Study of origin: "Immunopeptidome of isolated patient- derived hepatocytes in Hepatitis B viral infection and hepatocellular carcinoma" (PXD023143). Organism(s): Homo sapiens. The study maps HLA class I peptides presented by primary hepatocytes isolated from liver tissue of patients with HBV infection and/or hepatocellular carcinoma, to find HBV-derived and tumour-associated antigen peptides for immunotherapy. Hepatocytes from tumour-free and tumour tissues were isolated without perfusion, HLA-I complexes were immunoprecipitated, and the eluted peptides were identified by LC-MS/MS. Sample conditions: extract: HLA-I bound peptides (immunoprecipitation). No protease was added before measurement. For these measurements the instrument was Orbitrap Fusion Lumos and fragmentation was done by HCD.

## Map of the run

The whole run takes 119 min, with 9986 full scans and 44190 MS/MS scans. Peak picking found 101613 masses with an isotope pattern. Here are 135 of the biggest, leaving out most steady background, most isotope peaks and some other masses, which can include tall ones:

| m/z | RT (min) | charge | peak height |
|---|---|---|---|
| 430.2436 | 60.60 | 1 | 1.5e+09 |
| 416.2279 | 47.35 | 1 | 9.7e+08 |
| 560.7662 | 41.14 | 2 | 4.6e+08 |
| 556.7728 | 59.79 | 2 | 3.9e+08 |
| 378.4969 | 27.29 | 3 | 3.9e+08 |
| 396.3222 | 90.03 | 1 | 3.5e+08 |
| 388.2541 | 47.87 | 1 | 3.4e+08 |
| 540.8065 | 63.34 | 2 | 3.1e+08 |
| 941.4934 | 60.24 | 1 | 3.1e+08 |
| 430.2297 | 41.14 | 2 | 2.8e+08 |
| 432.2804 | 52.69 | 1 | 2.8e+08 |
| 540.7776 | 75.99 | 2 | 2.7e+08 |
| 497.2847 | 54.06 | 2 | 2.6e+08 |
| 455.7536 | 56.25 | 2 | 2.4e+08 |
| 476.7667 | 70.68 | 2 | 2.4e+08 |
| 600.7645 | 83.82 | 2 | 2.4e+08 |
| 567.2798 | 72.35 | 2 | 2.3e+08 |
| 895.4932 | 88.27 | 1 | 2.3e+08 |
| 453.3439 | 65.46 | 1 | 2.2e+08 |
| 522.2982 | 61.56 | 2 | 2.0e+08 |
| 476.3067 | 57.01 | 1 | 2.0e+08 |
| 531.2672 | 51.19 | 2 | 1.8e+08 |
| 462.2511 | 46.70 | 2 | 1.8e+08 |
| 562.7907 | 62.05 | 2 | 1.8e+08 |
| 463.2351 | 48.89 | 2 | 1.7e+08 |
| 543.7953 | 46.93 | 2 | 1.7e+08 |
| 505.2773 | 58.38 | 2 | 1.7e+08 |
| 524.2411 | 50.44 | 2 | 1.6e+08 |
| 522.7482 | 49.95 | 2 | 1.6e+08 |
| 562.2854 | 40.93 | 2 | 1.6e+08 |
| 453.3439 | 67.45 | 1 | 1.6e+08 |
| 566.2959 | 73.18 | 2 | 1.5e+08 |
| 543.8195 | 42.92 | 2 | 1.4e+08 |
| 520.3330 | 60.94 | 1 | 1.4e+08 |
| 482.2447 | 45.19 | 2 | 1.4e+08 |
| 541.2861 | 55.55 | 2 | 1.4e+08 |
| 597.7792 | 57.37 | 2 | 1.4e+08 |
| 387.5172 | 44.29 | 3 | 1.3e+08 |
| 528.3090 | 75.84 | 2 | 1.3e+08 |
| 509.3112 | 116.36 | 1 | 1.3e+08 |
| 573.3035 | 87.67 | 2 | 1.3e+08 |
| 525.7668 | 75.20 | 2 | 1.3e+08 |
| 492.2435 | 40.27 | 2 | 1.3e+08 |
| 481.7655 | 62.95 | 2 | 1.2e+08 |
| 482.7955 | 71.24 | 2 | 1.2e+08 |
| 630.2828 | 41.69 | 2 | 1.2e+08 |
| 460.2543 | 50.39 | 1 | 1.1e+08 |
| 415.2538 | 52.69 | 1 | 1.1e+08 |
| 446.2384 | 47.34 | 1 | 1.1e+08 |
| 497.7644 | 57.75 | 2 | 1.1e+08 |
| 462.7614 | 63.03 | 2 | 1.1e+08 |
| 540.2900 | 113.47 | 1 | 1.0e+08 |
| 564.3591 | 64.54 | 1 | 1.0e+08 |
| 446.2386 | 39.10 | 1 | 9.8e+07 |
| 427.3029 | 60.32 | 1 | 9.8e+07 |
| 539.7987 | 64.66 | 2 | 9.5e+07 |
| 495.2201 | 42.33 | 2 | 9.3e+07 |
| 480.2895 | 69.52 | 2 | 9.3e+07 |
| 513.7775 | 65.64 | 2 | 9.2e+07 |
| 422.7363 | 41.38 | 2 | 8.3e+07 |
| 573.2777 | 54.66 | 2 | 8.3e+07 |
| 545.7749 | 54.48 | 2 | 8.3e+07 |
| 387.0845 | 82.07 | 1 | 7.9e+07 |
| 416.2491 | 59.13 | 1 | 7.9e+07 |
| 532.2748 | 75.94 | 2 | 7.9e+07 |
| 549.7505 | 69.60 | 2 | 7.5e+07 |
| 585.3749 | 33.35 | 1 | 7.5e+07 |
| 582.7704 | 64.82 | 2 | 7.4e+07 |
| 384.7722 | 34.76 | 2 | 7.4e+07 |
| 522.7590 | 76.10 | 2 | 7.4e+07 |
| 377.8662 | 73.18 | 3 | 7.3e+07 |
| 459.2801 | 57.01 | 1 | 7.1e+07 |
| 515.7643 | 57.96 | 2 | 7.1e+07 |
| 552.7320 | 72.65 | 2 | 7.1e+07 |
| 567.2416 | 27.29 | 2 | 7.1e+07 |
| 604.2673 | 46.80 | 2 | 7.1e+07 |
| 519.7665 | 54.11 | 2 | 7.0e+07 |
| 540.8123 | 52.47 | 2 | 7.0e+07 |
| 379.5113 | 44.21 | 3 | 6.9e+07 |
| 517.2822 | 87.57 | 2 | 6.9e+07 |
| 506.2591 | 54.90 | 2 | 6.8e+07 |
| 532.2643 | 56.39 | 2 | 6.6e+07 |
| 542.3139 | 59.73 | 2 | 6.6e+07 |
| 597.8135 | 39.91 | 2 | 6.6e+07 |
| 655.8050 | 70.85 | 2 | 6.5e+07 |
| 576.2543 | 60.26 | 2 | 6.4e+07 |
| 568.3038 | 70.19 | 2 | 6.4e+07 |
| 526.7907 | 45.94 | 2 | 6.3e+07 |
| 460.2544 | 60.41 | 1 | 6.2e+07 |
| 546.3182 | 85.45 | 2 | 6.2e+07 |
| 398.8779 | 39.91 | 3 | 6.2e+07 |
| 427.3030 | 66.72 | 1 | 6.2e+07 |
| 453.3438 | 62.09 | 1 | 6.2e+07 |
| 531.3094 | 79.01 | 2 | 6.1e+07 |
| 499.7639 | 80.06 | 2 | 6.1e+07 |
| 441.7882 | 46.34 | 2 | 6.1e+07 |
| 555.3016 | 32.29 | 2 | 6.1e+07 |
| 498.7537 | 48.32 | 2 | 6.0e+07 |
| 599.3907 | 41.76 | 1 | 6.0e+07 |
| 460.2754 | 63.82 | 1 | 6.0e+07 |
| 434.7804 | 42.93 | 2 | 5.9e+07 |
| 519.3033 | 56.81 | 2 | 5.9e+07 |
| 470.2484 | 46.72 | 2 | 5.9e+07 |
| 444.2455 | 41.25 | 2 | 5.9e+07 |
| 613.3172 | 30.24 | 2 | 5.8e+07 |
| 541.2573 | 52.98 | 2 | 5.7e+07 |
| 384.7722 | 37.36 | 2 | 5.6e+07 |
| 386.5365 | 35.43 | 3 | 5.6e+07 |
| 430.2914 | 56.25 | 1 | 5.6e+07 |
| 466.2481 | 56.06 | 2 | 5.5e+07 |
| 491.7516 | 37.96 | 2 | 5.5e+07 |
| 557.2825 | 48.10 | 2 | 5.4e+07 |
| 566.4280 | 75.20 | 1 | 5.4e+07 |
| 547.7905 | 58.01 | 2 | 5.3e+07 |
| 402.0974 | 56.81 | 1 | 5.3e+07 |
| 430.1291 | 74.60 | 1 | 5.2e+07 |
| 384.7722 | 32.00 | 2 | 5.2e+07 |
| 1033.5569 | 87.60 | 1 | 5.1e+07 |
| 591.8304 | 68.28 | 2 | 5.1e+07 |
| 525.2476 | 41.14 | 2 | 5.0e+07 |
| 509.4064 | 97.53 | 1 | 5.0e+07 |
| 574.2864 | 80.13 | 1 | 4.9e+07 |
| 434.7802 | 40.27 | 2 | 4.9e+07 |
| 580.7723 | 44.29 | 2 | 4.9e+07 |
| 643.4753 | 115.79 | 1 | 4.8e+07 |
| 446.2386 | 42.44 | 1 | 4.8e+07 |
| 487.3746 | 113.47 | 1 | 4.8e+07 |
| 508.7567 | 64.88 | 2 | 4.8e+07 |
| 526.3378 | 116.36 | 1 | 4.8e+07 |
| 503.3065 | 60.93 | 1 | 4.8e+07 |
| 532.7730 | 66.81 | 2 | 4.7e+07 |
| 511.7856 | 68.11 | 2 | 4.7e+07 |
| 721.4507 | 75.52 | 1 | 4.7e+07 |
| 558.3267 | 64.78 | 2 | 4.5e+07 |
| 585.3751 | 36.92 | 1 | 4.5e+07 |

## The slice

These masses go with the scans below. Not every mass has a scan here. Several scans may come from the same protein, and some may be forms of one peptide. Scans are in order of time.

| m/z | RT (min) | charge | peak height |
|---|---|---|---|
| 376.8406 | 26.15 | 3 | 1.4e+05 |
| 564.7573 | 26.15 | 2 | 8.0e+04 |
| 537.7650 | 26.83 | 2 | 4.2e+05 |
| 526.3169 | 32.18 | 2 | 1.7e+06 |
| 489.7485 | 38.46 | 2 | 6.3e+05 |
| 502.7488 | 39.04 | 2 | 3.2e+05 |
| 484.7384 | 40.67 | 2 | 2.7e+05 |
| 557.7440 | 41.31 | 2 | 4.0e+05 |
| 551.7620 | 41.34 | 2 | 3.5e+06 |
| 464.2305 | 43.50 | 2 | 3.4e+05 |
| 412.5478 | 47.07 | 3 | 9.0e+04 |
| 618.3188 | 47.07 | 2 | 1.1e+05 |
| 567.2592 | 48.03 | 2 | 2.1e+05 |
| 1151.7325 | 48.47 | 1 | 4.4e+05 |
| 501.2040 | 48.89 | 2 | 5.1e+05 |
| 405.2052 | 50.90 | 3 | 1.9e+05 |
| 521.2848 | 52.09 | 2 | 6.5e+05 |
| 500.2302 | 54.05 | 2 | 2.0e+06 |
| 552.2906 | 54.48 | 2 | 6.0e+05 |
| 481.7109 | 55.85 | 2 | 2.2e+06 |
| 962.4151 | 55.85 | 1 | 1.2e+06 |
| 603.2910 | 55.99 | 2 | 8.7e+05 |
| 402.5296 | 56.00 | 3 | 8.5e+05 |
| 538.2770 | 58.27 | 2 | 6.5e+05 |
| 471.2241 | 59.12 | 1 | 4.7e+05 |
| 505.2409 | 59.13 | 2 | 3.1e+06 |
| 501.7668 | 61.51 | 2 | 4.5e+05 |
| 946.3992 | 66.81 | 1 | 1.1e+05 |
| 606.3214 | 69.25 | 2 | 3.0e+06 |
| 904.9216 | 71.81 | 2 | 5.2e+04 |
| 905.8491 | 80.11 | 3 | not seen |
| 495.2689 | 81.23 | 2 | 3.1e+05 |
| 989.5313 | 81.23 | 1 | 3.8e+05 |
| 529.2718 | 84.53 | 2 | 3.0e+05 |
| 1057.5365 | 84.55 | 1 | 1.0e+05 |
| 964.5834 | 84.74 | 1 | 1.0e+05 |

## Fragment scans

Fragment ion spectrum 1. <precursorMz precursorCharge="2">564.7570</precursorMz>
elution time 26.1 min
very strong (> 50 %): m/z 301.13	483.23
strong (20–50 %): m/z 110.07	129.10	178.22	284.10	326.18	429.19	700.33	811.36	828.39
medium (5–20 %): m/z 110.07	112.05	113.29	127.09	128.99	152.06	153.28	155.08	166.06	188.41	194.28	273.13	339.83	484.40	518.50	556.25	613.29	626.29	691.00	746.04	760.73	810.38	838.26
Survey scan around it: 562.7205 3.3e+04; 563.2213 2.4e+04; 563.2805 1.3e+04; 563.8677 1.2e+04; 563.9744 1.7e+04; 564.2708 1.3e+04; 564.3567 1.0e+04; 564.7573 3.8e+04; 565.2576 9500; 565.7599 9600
Peptide matches:
  YHQSASEHGL, 99%
Source protein: S-formylglutathione hydrolase (ESD, P10768)
Interpreted peaks:
326.18 y3
613.29 y6
700.33 y7
828.39 y8
483.23 y9++
301.13 b2
429.19 b3
810.38 y8-H2O
811.36 y8-NH3
273.13 a2
556.25 precursor-NH3++
110.07 imm(H)

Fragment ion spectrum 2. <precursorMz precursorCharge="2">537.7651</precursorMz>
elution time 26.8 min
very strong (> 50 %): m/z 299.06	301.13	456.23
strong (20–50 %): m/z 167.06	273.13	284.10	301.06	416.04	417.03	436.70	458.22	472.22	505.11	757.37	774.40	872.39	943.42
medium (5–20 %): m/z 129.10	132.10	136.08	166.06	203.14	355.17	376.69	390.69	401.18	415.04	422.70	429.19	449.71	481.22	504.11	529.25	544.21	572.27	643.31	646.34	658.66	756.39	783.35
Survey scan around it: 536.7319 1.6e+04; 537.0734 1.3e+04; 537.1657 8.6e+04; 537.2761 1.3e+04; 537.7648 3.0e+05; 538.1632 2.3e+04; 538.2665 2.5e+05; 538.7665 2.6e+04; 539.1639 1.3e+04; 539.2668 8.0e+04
Peptide matches:
  YHQDKEAAI, 99%
Source protein: Phosphatidylinositol-3,5-bisphosphate 3-phosphatase MTMR6 (MTMR6, Q9Y217)
Interpreted peaks:
132.10 y1
203.14 y2
646.34 y6
774.40 y7
456.23 y8++
301.13 b2
429.19 b3
544.21 b4
401.18 b6++
872.39 b7
436.70 b7++
943.42 b8
472.22 b8++
756.39 y7-H2O
757.37 y7-NH3
783.35 b6-H2O
273.13 a2
529.25 precursor-NH3++
136.08 imm(Y)

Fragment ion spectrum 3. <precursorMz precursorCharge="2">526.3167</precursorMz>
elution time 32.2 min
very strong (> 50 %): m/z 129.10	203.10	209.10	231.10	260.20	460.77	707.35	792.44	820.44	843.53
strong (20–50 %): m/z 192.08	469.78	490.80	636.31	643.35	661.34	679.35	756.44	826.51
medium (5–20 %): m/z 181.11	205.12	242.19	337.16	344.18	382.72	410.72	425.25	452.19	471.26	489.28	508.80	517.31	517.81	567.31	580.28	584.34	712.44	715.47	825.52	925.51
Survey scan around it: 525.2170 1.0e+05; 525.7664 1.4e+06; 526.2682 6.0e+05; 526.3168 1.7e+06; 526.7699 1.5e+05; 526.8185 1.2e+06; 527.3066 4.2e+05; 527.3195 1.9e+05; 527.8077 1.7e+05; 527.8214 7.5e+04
Peptide matches:
  AHQDKVIKI, 99%
Source protein: Microsomal triglyceride transfer protein large subunit (MTTP, P55157)
Interpreted peaks:
260.20 y2
715.47 y6
843.53 y7
490.80 y8++
209.10 b2
337.16 b3
452.19 b4
580.28 b5
679.35 b6
792.44 b7
460.77 b8++
242.19 y2-H2O
825.52 y7-H2O
826.51 y7-NH3
661.34 b6-H2O
181.11 a2
517.31 precursor-H2O++
517.81 precursor-NH3++
471.26 internal QDKV

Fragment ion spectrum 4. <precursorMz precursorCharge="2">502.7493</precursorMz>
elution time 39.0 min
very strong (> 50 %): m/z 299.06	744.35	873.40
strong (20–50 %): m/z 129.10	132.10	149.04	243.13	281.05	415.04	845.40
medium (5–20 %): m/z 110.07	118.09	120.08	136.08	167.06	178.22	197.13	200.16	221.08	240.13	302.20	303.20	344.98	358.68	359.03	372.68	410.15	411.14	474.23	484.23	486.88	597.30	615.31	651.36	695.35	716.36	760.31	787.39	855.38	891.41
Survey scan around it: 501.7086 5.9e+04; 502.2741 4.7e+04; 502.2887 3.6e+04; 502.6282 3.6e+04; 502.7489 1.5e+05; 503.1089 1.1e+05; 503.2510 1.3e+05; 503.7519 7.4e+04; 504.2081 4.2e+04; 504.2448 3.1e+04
Peptide matches:
  LDRETEEI, 60%
  LDRETEEL, 35%
Leucine and isoleucine cannot be told apart here.
Source protein: Eukaryotic translation initiation factor 6 (EIF6, P56537) (or a close relative)
Interpreted peaks for the first candidate:
132.10 y1
891.41 y7
615.31 b5
744.35 b6
372.68 b6++
873.40 b7
243.13 y2-H2O
597.30 b5-H2O
855.38 b7-H2O
716.36 a6
845.40 a7

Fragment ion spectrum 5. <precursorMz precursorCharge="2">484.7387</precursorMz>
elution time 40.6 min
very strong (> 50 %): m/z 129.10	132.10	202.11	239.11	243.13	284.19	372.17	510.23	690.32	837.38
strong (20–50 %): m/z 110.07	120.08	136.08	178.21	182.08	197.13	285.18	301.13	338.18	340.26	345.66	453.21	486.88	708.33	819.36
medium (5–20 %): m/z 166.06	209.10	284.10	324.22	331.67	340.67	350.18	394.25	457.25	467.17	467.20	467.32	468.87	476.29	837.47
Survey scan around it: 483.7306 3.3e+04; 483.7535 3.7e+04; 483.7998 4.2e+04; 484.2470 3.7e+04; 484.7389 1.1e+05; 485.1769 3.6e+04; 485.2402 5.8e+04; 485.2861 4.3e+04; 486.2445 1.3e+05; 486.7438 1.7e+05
Peptide matches:
  THVDGPTEI, 99%
Source protein: Protein wntless homolog (WLS, Q5T9L3)
Interpreted peaks:
132.10 y1
239.11 b2
338.18 b3
453.21 b4
510.23 b5
708.33 b7
837.38 b8
243.13 y2-H2O
690.32 b7-H2O
345.66 b7-H2O++
819.36 b8-H2O
110.07 imm(H)

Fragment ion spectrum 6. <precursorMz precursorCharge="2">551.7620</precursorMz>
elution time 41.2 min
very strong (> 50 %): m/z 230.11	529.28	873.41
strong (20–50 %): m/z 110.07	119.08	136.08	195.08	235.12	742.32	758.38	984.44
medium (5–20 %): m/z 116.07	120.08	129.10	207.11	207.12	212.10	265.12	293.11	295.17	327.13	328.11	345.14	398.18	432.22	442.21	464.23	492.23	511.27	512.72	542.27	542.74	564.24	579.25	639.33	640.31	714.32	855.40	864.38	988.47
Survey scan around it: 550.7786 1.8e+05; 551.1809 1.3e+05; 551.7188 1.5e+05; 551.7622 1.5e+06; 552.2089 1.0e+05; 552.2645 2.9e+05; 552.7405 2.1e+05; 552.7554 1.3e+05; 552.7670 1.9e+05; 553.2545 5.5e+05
Peptide matches:
  TQDTQPHYI, 99%
Source protein: Cytoplasmic dynein 1 heavy chain 1 (DYNC1H1, Q14204)
Interpreted peaks:
295.17 y2
432.22 y3
529.28 y4
758.38 y6
873.41 y7
230.11 b2
345.14 b3
511.27 y4-H2O
640.31 y5-NH3
855.40 y7-H2O
984.44 y8-NH3
492.23 y8-H2O++
212.10 b2-H2O
327.13 b3-H2O
328.11 b3-NH3
207.12 internal PH-CO
235.12 internal PH
398.18 internal PHY
110.07 imm(H)
136.08 imm(Y)

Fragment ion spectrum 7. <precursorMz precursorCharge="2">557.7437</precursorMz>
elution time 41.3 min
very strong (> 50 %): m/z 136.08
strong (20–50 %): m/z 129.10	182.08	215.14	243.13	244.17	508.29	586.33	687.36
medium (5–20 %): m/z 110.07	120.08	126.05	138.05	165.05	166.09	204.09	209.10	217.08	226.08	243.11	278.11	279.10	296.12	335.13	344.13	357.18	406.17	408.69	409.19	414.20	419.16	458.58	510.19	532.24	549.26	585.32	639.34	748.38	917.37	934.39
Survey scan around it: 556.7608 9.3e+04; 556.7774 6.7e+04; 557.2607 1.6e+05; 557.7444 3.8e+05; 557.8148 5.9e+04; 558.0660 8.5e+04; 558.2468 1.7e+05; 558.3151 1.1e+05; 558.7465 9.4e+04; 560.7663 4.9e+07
Peptide matches:
  LENGYNQNY, 99%
Source protein: Complement factor H (CFH, P08603) (or a close relative)
Interpreted peaks:
182.08 y1
296.12 y2
243.13 b2
357.18 b3
414.20 b4
278.11 y2-H2O
279.10 y2-NH3
406.17 y3-H2O
215.14 a2
335.13 internal NGY
136.08 imm(Y)

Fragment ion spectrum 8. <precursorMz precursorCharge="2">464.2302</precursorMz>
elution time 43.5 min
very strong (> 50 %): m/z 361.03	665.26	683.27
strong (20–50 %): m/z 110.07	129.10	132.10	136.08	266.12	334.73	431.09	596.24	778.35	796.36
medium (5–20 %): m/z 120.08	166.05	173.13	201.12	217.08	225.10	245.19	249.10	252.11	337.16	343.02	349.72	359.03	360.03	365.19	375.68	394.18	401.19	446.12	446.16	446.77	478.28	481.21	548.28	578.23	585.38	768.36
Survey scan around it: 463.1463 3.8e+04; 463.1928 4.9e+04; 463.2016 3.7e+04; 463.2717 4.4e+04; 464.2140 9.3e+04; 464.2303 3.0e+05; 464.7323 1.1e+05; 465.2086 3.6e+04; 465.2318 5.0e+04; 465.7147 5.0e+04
Peptide matches:
  HQAGSDSLL, 99%
Source protein: CCR4-NOT transcription complex subunit 8 (CNOT8, Q9UFF9) (or a close relative)
Interpreted peaks:
132.10 y1
245.19 y2
266.12 b2
337.16 b3
394.18 b4
481.21 b5
596.24 b6
683.27 b7
796.36 b8
249.10 b2-NH3
578.23 b6-H2O
665.26 b7-H2O
778.35 b8-H2O
768.36 a8
173.13 internal SL-CO
201.12 internal SL
110.07 imm(H)

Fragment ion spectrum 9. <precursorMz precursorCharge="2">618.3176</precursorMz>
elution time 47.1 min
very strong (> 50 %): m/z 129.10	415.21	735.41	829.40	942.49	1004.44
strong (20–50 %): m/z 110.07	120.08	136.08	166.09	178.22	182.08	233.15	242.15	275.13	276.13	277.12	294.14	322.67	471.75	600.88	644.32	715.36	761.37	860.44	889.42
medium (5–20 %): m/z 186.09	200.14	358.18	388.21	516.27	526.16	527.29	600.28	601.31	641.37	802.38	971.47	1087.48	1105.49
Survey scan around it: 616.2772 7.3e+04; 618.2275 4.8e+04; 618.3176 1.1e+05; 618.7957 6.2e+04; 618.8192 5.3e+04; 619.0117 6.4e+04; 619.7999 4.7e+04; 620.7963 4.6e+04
Peptide matches:
  HHLQQANIQF, 99%
Source protein: Cytoplasmic dynein 1 heavy chain 1 (DYNC1H1, Q14204)
Interpreted peaks:
166.09 y1
294.14 y2
275.13 b2
388.21 b3
516.27 b4
644.32 b5
322.67 b5++
715.36 b6
358.18 b6++
829.40 b7
415.21 b7++
942.49 b8
471.75 b8++
276.13 y2-H2O
277.12 y2-NH3
186.09 internal AN
242.15 internal LQ
110.07 imm(H)
120.08 imm(F)

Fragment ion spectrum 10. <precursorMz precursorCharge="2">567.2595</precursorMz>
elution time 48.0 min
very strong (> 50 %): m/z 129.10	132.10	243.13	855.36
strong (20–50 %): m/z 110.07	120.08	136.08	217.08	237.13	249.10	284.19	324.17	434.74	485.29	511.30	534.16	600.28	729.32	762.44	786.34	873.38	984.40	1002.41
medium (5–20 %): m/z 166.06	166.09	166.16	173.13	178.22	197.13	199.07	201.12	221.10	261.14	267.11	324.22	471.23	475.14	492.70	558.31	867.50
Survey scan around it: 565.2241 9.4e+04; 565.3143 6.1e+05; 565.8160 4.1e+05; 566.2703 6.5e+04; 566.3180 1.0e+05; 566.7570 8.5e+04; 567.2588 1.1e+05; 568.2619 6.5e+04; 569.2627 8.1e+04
Peptide matches:
  VHSFEEGSEL, 99%
Source protein: Claspin (CLSPN, Q9HAW4)
Interpreted peaks:
132.10 y1
261.14 y2
237.13 b2
324.17 b3
471.23 b4
600.28 b5
729.32 b6
786.34 b7
873.38 b8
1002.41 b9
243.13 y2-H2O
855.36 b8-H2O
984.40 b9-H2O
492.70 b9-H2O++
199.07 internal SE-H2O
217.08 internal SE
110.07 imm(H)
120.08 imm(F)

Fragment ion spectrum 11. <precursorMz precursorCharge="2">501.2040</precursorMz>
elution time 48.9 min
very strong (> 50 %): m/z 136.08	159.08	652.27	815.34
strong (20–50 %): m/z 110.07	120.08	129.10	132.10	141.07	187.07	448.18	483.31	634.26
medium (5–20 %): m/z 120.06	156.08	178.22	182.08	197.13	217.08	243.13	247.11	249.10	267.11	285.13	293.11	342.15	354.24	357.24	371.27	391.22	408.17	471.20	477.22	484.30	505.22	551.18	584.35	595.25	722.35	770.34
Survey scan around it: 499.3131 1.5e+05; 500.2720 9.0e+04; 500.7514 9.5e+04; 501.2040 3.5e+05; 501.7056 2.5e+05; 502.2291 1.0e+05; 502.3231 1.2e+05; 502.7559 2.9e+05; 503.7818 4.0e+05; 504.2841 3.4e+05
Peptide matches:
  GEYGFHEY, 95%
Source protein: Aldehyde dehydrogenase 1A1 (ALDH1A1, P00352)
Interpreted peaks:
182.08 y1
448.18 y3
595.25 y4
652.27 y5
815.34 y6
408.17 y6++
187.07 b2
293.11 y2-H2O
634.26 y5-H2O
159.08 a2
249.10 internal HE-H2O
267.11 internal HE
285.13 internal FH
342.15 internal GFH
471.20 internal GFHE
505.22 internal YGFH
110.07 imm(H)
120.08 imm(F)
136.08 imm(Y)

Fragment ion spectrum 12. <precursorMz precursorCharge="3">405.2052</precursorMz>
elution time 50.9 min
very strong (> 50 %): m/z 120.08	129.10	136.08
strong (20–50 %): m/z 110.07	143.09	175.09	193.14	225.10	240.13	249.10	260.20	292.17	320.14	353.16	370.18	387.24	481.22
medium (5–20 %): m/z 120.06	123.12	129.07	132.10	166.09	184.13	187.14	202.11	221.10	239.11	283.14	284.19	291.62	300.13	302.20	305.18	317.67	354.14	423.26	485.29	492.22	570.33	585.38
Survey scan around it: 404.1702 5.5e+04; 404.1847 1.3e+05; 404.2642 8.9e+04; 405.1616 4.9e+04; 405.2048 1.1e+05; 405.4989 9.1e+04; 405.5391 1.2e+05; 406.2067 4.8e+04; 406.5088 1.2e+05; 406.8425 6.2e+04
Peptide matches:
  SHQQYFYKI, 99%
Source protein: STEAP1 protein (STEAP1, Q9UHE8) (or a close relative)
Interpreted peaks:
132.10 y1
260.20 y2
423.26 y3
570.33 y4
225.10 b2
353.16 b3
481.22 b4
110.07 imm(H)
120.08 imm(F)
136.08 imm(Y)

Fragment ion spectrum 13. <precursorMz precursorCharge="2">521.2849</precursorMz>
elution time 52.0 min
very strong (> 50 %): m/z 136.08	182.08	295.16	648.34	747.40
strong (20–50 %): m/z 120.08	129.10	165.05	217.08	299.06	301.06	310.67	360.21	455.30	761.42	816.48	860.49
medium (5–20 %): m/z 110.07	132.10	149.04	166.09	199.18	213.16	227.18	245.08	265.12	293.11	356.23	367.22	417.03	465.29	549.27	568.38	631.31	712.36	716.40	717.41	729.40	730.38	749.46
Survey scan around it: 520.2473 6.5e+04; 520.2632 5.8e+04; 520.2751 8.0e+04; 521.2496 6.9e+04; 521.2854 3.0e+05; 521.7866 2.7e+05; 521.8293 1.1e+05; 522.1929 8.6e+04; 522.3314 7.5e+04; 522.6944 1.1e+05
Peptide matches:
  YEKQVVLY, 98%
Source protein: Protein FAM91A1 (FAM91A1, Q658Y4)
Interpreted peaks:
182.08 y1
295.16 y2
749.46 y6
293.11 b2
549.27 b4
648.34 b5
747.40 b6
860.49 b7
631.31 b5-NH3
729.40 b6-H2O
730.38 b6-NH3
265.12 a2
213.16 internal VL
356.23 internal KQV
455.30 internal KQVV
136.08 imm(Y)

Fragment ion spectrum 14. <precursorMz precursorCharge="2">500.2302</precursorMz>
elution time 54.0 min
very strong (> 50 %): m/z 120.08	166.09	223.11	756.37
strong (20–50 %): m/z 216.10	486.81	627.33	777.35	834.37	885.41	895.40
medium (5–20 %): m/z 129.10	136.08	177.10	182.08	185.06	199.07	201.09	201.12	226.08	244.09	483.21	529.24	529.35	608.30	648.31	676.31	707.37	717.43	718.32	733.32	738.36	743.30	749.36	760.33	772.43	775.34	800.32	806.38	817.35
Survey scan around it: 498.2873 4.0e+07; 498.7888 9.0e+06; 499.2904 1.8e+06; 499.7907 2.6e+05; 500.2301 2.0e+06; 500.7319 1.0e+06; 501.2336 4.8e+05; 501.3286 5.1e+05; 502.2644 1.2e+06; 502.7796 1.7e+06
Peptide matches:
  NEERFTGF, 99%
Source protein: Mannan-binding lectin serine protease 1 (MASP1, P48740) (or a close relative)
Interpreted peaks:
166.09 y1
223.11 y2
627.33 y5
756.37 y6
885.41 y7
244.09 b2
529.24 b4
676.31 b5
777.35 b6
834.37 b7
738.36 y6-H2O
226.08 b2-H2O
760.33 b6-NH3
817.35 b7-NH3
216.10 a2
648.31 a5
749.36 a6
806.38 a7
120.08 imm(F)

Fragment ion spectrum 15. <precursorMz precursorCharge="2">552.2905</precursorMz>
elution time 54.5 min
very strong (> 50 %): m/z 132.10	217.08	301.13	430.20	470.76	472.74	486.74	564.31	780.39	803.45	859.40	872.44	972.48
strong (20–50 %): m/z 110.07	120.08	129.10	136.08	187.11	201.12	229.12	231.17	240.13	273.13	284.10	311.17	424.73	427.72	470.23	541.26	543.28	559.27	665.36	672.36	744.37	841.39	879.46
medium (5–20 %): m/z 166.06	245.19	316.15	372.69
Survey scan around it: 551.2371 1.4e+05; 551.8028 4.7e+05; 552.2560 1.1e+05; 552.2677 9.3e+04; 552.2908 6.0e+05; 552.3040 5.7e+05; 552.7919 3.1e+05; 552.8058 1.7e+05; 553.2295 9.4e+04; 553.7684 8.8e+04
Peptide matches:
  YHSKIDDLI, 99%
Source protein: Calcium-dependent secretion activator 2 (CADPS2, Q86UW7)
Interpreted peaks:
132.10 y1
245.19 y2
803.45 y7
470.76 y8++
301.13 b2
744.37 b6
372.69 b6++
859.40 b7
430.20 b7++
972.48 b8
486.74 b8++
841.39 b7-H2O
273.13 a2
543.28 precursor-H2O++
201.12 internal ID-CO
229.12 internal ID
110.07 imm(H)
136.08 imm(Y)

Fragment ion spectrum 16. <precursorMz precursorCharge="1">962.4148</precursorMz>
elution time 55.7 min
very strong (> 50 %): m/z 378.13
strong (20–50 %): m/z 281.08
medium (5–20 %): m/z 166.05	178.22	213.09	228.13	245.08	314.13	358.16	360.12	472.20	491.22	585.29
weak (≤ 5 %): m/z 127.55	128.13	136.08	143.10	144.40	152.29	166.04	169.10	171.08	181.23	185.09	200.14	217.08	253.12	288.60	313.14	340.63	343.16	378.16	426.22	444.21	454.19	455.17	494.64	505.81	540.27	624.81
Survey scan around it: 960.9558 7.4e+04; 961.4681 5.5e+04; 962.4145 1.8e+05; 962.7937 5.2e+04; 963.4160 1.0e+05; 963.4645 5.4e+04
Peptide matches:
  DEINLPDM(ox), 99%
Source protein: Cytoplasmic dynein 1 heavy chain 1 (DYNC1H1, Q14204)
Interpreted peaks:
166.05 y1
281.08 y2
378.13 y3
491.22 y4
245.08 b2
358.16 b3
472.20 b4
585.29 b5
314.13 y3-CH4SO
360.12 y3-H2O
454.19 b4-H2O
455.17 b4-NH3
217.08 a2
444.21 a4
185.09 internal PD-CO
200.14 internal IN-CO
213.09 internal PD
228.13 internal IN

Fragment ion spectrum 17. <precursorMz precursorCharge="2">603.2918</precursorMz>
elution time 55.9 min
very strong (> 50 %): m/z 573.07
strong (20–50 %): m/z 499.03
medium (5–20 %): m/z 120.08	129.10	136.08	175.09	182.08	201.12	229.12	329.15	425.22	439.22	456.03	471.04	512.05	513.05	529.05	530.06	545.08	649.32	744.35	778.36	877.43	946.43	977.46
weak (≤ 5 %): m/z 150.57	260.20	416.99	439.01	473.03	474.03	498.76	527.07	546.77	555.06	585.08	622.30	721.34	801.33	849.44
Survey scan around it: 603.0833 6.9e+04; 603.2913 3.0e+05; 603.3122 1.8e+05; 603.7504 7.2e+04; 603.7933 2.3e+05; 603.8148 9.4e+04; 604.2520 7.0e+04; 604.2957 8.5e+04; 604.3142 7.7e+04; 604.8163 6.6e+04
Peptide matches:
  VEFAHHGVFY, 99%
Source protein: Aldehyde dehydrogenase 1A1 (ALDH1A1, P00352)
Interpreted peaks:
182.08 y1
329.15 y2
622.30 y5
977.46 y8
229.12 b2
721.34 b6
778.36 b7
877.43 b8
439.22 b8++
201.12 a2
849.44 a8
120.08 imm(F)
136.08 imm(Y)

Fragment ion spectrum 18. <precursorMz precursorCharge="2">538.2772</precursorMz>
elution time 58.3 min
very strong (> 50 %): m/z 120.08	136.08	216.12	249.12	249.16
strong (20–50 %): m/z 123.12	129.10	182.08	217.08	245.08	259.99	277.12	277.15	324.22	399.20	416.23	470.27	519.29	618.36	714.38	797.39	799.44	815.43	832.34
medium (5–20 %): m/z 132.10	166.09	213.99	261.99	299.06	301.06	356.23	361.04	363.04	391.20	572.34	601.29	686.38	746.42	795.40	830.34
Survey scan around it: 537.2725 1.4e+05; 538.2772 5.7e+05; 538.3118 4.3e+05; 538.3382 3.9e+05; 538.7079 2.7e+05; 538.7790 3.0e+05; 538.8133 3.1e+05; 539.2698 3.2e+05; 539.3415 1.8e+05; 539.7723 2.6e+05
Peptide matches:
  FEYGVKAVY, 90%
Source protein: Complement factor H (CFH, P08603)
Interpreted peaks:
182.08 y1
799.44 y7
277.12 b2
795.40 b7
249.12 a2
356.23 internal GVKA
120.08 imm(F)
136.08 imm(Y)

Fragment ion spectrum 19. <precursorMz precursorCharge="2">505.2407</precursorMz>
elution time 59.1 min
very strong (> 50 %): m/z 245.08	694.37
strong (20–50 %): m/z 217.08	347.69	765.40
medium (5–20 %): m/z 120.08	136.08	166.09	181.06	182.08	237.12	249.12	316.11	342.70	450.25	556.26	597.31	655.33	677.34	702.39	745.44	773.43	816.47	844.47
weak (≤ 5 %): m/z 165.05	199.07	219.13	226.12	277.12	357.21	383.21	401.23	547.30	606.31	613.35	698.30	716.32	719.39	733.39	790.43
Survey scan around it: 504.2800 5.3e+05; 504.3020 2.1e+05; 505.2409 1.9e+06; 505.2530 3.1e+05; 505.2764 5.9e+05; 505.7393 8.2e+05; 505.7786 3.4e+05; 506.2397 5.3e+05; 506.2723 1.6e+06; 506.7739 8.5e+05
Peptide matches:
  DEAPFRQF, 99%
Source protein: Microsomal triglyceride transfer protein large subunit (MTTP, P55157)
Interpreted peaks:
166.09 y1
450.25 y3
597.31 y4
694.37 y5
347.69 y5++
765.40 y6
383.21 y6++
245.08 b2
316.11 b3
277.12 y2-NH3
677.34 y5-NH3
217.08 a2
401.23 internal PFR
120.08 imm(F)

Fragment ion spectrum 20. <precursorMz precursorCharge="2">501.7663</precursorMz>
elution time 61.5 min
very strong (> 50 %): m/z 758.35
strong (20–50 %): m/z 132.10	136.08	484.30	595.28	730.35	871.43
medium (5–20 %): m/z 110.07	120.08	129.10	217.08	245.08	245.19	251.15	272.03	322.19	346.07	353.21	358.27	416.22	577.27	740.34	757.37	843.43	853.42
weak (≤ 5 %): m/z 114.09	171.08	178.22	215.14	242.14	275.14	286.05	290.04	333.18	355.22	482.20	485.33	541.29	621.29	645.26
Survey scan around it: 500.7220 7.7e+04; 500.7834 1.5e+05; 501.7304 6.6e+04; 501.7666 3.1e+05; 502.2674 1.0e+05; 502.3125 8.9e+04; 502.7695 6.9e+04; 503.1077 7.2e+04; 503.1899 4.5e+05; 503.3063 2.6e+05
Peptide matches:
  LHATGDYLL, 99%
Source protein: Pre-mRNA-processing factor 19 (PRPF19, Q9UMS4)
Interpreted peaks:
132.10 y1
245.19 y2
251.15 b2
322.19 b3
595.28 b6
758.35 b7
871.43 b8
114.09 y1-H2O
577.27 b6-H2O
740.34 b7-H2O
853.42 b8-H2O
730.35 a7
843.43 a8
110.07 imm(H)
136.08 imm(Y)

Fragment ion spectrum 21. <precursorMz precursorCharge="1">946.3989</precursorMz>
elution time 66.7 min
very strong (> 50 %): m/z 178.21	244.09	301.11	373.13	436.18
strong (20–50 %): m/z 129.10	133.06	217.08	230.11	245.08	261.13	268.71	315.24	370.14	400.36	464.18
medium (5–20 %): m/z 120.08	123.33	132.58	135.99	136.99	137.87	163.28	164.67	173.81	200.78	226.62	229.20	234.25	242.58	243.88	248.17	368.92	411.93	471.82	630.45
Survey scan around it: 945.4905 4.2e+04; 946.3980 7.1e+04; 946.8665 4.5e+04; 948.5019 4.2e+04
Peptide matches:
  NEGYIM(ox)GF, 90%
Source protein: Signal transducer and activator of transcription 3 (STAT3, P40763)
Interpreted peaks:
370.14 y3
244.09 b2
301.11 b3
464.18 b4
436.18 a4
120.08 imm(F)

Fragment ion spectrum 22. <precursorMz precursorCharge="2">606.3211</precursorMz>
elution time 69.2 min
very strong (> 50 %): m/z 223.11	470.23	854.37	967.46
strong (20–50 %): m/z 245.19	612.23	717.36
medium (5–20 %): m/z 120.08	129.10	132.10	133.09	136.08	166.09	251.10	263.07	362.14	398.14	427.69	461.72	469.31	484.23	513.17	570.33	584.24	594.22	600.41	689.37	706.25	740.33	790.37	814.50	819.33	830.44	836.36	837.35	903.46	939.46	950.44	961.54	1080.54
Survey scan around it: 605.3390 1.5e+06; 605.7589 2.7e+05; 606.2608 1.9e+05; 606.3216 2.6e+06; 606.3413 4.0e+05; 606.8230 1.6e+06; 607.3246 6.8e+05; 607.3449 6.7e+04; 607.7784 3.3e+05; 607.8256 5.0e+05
Peptide matches:
  SYM(ox)DVKNILL, 99%
Source protein: Microsomal triglyceride transfer protein large subunit (MTTP, P55157)
Interpreted peaks:
132.10 y1
245.19 y2
600.41 y5
814.50 y7
961.54 y8
251.10 b2
398.14 b3
513.17 b4
612.23 b5
740.33 b6
854.37 b7
427.69 b7++
967.46 b8
484.23 b8++
1080.54 b9
594.22 b5-H2O
790.37 b7-CH4SO
836.36 b7-H2O
903.46 b8-CH4SO
950.44 b8-NH3
223.11 a2
584.24 a5
939.46 a8
263.07 internal M(ox)D
362.14 internal M(ox)DV
469.31 internal KNIL
136.08 imm(Y)

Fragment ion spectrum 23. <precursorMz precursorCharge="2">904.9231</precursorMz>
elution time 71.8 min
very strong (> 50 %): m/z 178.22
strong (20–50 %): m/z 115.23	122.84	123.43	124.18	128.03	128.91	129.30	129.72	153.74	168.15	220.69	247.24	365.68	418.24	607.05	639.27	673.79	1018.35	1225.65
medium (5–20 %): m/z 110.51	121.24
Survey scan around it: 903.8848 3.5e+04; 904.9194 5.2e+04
Peptide matches: unassigned

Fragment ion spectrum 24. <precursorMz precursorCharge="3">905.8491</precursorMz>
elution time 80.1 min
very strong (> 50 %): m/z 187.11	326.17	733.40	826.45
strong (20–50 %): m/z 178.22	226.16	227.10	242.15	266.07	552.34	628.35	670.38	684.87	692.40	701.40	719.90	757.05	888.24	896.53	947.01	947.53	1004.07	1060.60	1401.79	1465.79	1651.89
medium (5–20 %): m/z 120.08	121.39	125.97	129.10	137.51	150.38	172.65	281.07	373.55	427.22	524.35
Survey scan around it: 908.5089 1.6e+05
Peptide matches: no peptide assigned

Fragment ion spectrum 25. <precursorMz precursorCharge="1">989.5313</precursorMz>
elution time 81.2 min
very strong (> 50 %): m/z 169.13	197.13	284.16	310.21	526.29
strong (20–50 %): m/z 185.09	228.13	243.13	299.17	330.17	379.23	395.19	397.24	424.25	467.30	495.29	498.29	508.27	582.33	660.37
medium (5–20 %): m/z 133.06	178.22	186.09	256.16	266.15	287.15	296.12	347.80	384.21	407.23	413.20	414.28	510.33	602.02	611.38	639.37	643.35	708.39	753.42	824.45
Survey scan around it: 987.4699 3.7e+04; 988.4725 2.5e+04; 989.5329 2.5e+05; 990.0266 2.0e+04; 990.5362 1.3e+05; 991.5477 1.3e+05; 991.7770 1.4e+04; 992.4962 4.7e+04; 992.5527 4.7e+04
Peptide matches:
  LESPVLNAF, 99%
Source protein: Mannan-binding lectin serine protease 1 (MASP1, P48740)
Interpreted peaks:
660.37 y6
243.13 b2
330.17 b3
526.29 b5
639.37 b6
753.42 b7
824.45 b8
643.35 y6-NH3
508.27 b5-H2O
498.29 a5
611.38 a6
266.15 internal SPV-H2O
284.16 internal SPV
299.17 internal LNA
310.21 internal PVL
397.24 internal SPVL
413.20 internal ESPV
424.25 internal PVLN
495.29 internal PVLNA

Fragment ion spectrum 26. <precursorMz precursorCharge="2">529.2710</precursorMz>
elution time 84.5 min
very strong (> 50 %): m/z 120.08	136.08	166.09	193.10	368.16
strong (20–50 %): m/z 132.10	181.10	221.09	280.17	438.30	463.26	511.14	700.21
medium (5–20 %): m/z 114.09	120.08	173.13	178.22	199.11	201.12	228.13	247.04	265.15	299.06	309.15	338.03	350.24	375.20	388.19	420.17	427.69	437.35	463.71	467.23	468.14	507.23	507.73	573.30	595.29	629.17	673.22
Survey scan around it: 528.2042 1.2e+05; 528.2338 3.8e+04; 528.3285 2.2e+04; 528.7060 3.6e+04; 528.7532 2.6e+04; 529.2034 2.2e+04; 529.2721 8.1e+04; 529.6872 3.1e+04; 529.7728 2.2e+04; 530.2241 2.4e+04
Peptide matches:
  GYFVQPTVF, 95%
Source protein: Aldehyde dehydrogenase 1A1 (ALDH1A1, P00352)
Interpreted peaks:
166.09 y1
265.15 y2
463.26 y4
221.09 b2
368.16 b3
467.23 b4
595.29 b5
573.30 y5-H2O
193.10 a2
173.13 internal TV-CO
181.10 internal PT-H2O
199.11 internal PT
201.12 internal TV
228.13 internal VQ
375.20 internal FVQ
120.08 imm(F)
136.08 imm(Y)

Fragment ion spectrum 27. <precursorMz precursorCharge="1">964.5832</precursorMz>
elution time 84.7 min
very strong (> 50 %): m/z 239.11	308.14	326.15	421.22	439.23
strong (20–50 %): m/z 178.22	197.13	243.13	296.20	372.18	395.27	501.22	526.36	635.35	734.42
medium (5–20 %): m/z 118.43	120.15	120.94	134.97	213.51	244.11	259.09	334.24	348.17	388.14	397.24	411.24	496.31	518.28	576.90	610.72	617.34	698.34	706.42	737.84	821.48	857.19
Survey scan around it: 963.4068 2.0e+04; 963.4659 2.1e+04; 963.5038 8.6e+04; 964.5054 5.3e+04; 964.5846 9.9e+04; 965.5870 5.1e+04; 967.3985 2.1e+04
Peptide matches:
  THSLPVVVI, 99%
Source protein: Signal transducer and activator of transcription 3 (STAT3, P40763)
Interpreted peaks:
526.36 y5
239.11 b2
326.15 b3
439.23 b4
635.35 b6
734.42 b7
421.22 b4-H2O
518.28 b5-H2O
617.34 b6-H2O
411.24 a4
706.42 a7
197.13 internal PV
296.20 internal PVV
395.27 internal PVVV
397.24 internal SLPV

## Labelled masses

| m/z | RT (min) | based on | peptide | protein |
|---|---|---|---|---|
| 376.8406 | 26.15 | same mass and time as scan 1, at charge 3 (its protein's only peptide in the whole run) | YHQSASEHGL | ESD (rests on one peptide) |
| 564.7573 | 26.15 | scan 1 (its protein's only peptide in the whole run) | YHQSASEHGL | ESD (rests on one peptide) |
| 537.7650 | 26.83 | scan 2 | YHQDKEAAI | MTMR6 |
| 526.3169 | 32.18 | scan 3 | AHQDKVIKI | MTTP |
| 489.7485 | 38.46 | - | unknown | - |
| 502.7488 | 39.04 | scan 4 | LDRETEEI (I or L uncertain) | EIF6 (or a close relative) |
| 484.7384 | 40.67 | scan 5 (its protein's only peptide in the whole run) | THVDGPTEI | WLS (rests on one peptide) |
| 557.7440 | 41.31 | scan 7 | LENGYNQNY | CFH (or a close relative) |
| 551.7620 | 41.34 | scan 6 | TQDTQPHYI | DYNC1H1 |
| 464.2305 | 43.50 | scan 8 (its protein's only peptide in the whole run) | HQAGSDSLL | CNOT8 (or a close relative) (rests on one peptide) |
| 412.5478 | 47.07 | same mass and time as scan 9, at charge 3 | HHLQQANIQF | DYNC1H1 |
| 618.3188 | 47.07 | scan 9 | HHLQQANIQF | DYNC1H1 |
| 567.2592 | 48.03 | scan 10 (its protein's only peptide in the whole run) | VHSFEEGSEL | CLSPN (rests on one peptide) |
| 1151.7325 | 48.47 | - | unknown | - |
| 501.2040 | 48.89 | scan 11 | GEYGFHEY | ALDH1A1 |
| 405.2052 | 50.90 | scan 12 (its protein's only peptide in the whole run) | SHQQYFYKI | STEAP1 (or a close relative) (rests on one peptide) |
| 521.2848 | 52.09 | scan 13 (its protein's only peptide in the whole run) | YEKQVVLY | FAM91A1 (rests on one peptide) |
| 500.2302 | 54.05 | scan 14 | NEERFTGF | MASP1 (or a close relative) |
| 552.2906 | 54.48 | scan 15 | YHSKIDDLI | CADPS2 |
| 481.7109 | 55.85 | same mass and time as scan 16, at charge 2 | DEINLPDM(ox) | DYNC1H1 |
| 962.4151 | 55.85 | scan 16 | DEINLPDM(ox) | DYNC1H1 |
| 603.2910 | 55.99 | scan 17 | VEFAHHGVFY | ALDH1A1 |
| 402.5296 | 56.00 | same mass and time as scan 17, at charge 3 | VEFAHHGVFY | ALDH1A1 |
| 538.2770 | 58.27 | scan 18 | FEYGVKAVY | CFH |
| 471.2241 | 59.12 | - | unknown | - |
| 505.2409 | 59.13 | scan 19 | DEAPFRQF | MTTP |
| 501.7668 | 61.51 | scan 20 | LHATGDYLL | PRPF19 |
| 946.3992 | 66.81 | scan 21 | NEGYIM(ox)GF | STAT3 |
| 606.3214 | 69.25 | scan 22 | SYM(ox)DVKNILL | MTTP |
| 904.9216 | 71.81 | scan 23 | unknown | - |
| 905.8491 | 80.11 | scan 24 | unknown | - |
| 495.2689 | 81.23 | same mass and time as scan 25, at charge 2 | LESPVLNAF | MASP1 |
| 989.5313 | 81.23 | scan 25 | LESPVLNAF | MASP1 |
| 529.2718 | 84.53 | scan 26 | GYFVQPTVF | ALDH1A1 |
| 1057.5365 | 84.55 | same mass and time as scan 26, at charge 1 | GYFVQPTVF | ALDH1A1 |
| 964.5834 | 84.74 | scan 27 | THSLPVVVI | STAT3 |

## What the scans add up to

- Scans 3, 19 and 22: 3 peptides of Microsomal triglyceride transfer protein large subunit (MTTP, P55157). These scans cover residues 180-188, 553-562 and 833-840 of its 894 residues.
- Scans 6, 9 and 16: 3 peptides of Cytoplasmic dynein 1 heavy chain 1 (DYNC1H1, Q14204). These scans cover residues 2664-2671, 2785-2793 and 3534-3543 of its 4646 residues.
- Scans 7 and 18: 2 peptides of Complement factor H (CFH, P08603). These scans cover residues 104-112 and 394-402 of its 1231 residues. 1 of the peptides could also come from a close relative.
- Scans 11, 17 and 26: 3 peptides of Aldehyde dehydrogenase 1A1 (ALDH1A1, P00352). These scans cover residues 288-297, 379-387 and 479-486 of its 501 residues.
- Scans 14 and 25: 2 peptides of Mannan-binding lectin serine protease 1 (MASP1, P48740). These scans cover residues 124-131 and 559-567 of its 699 residues. 1 of the peptides could also come from a close relative.
- Scans 21 and 27: 2 peptides of Signal transducer and activator of transcription 3 (STAT3, P40763). These scans cover residues 456-464 and 581-588 of its 770 residues.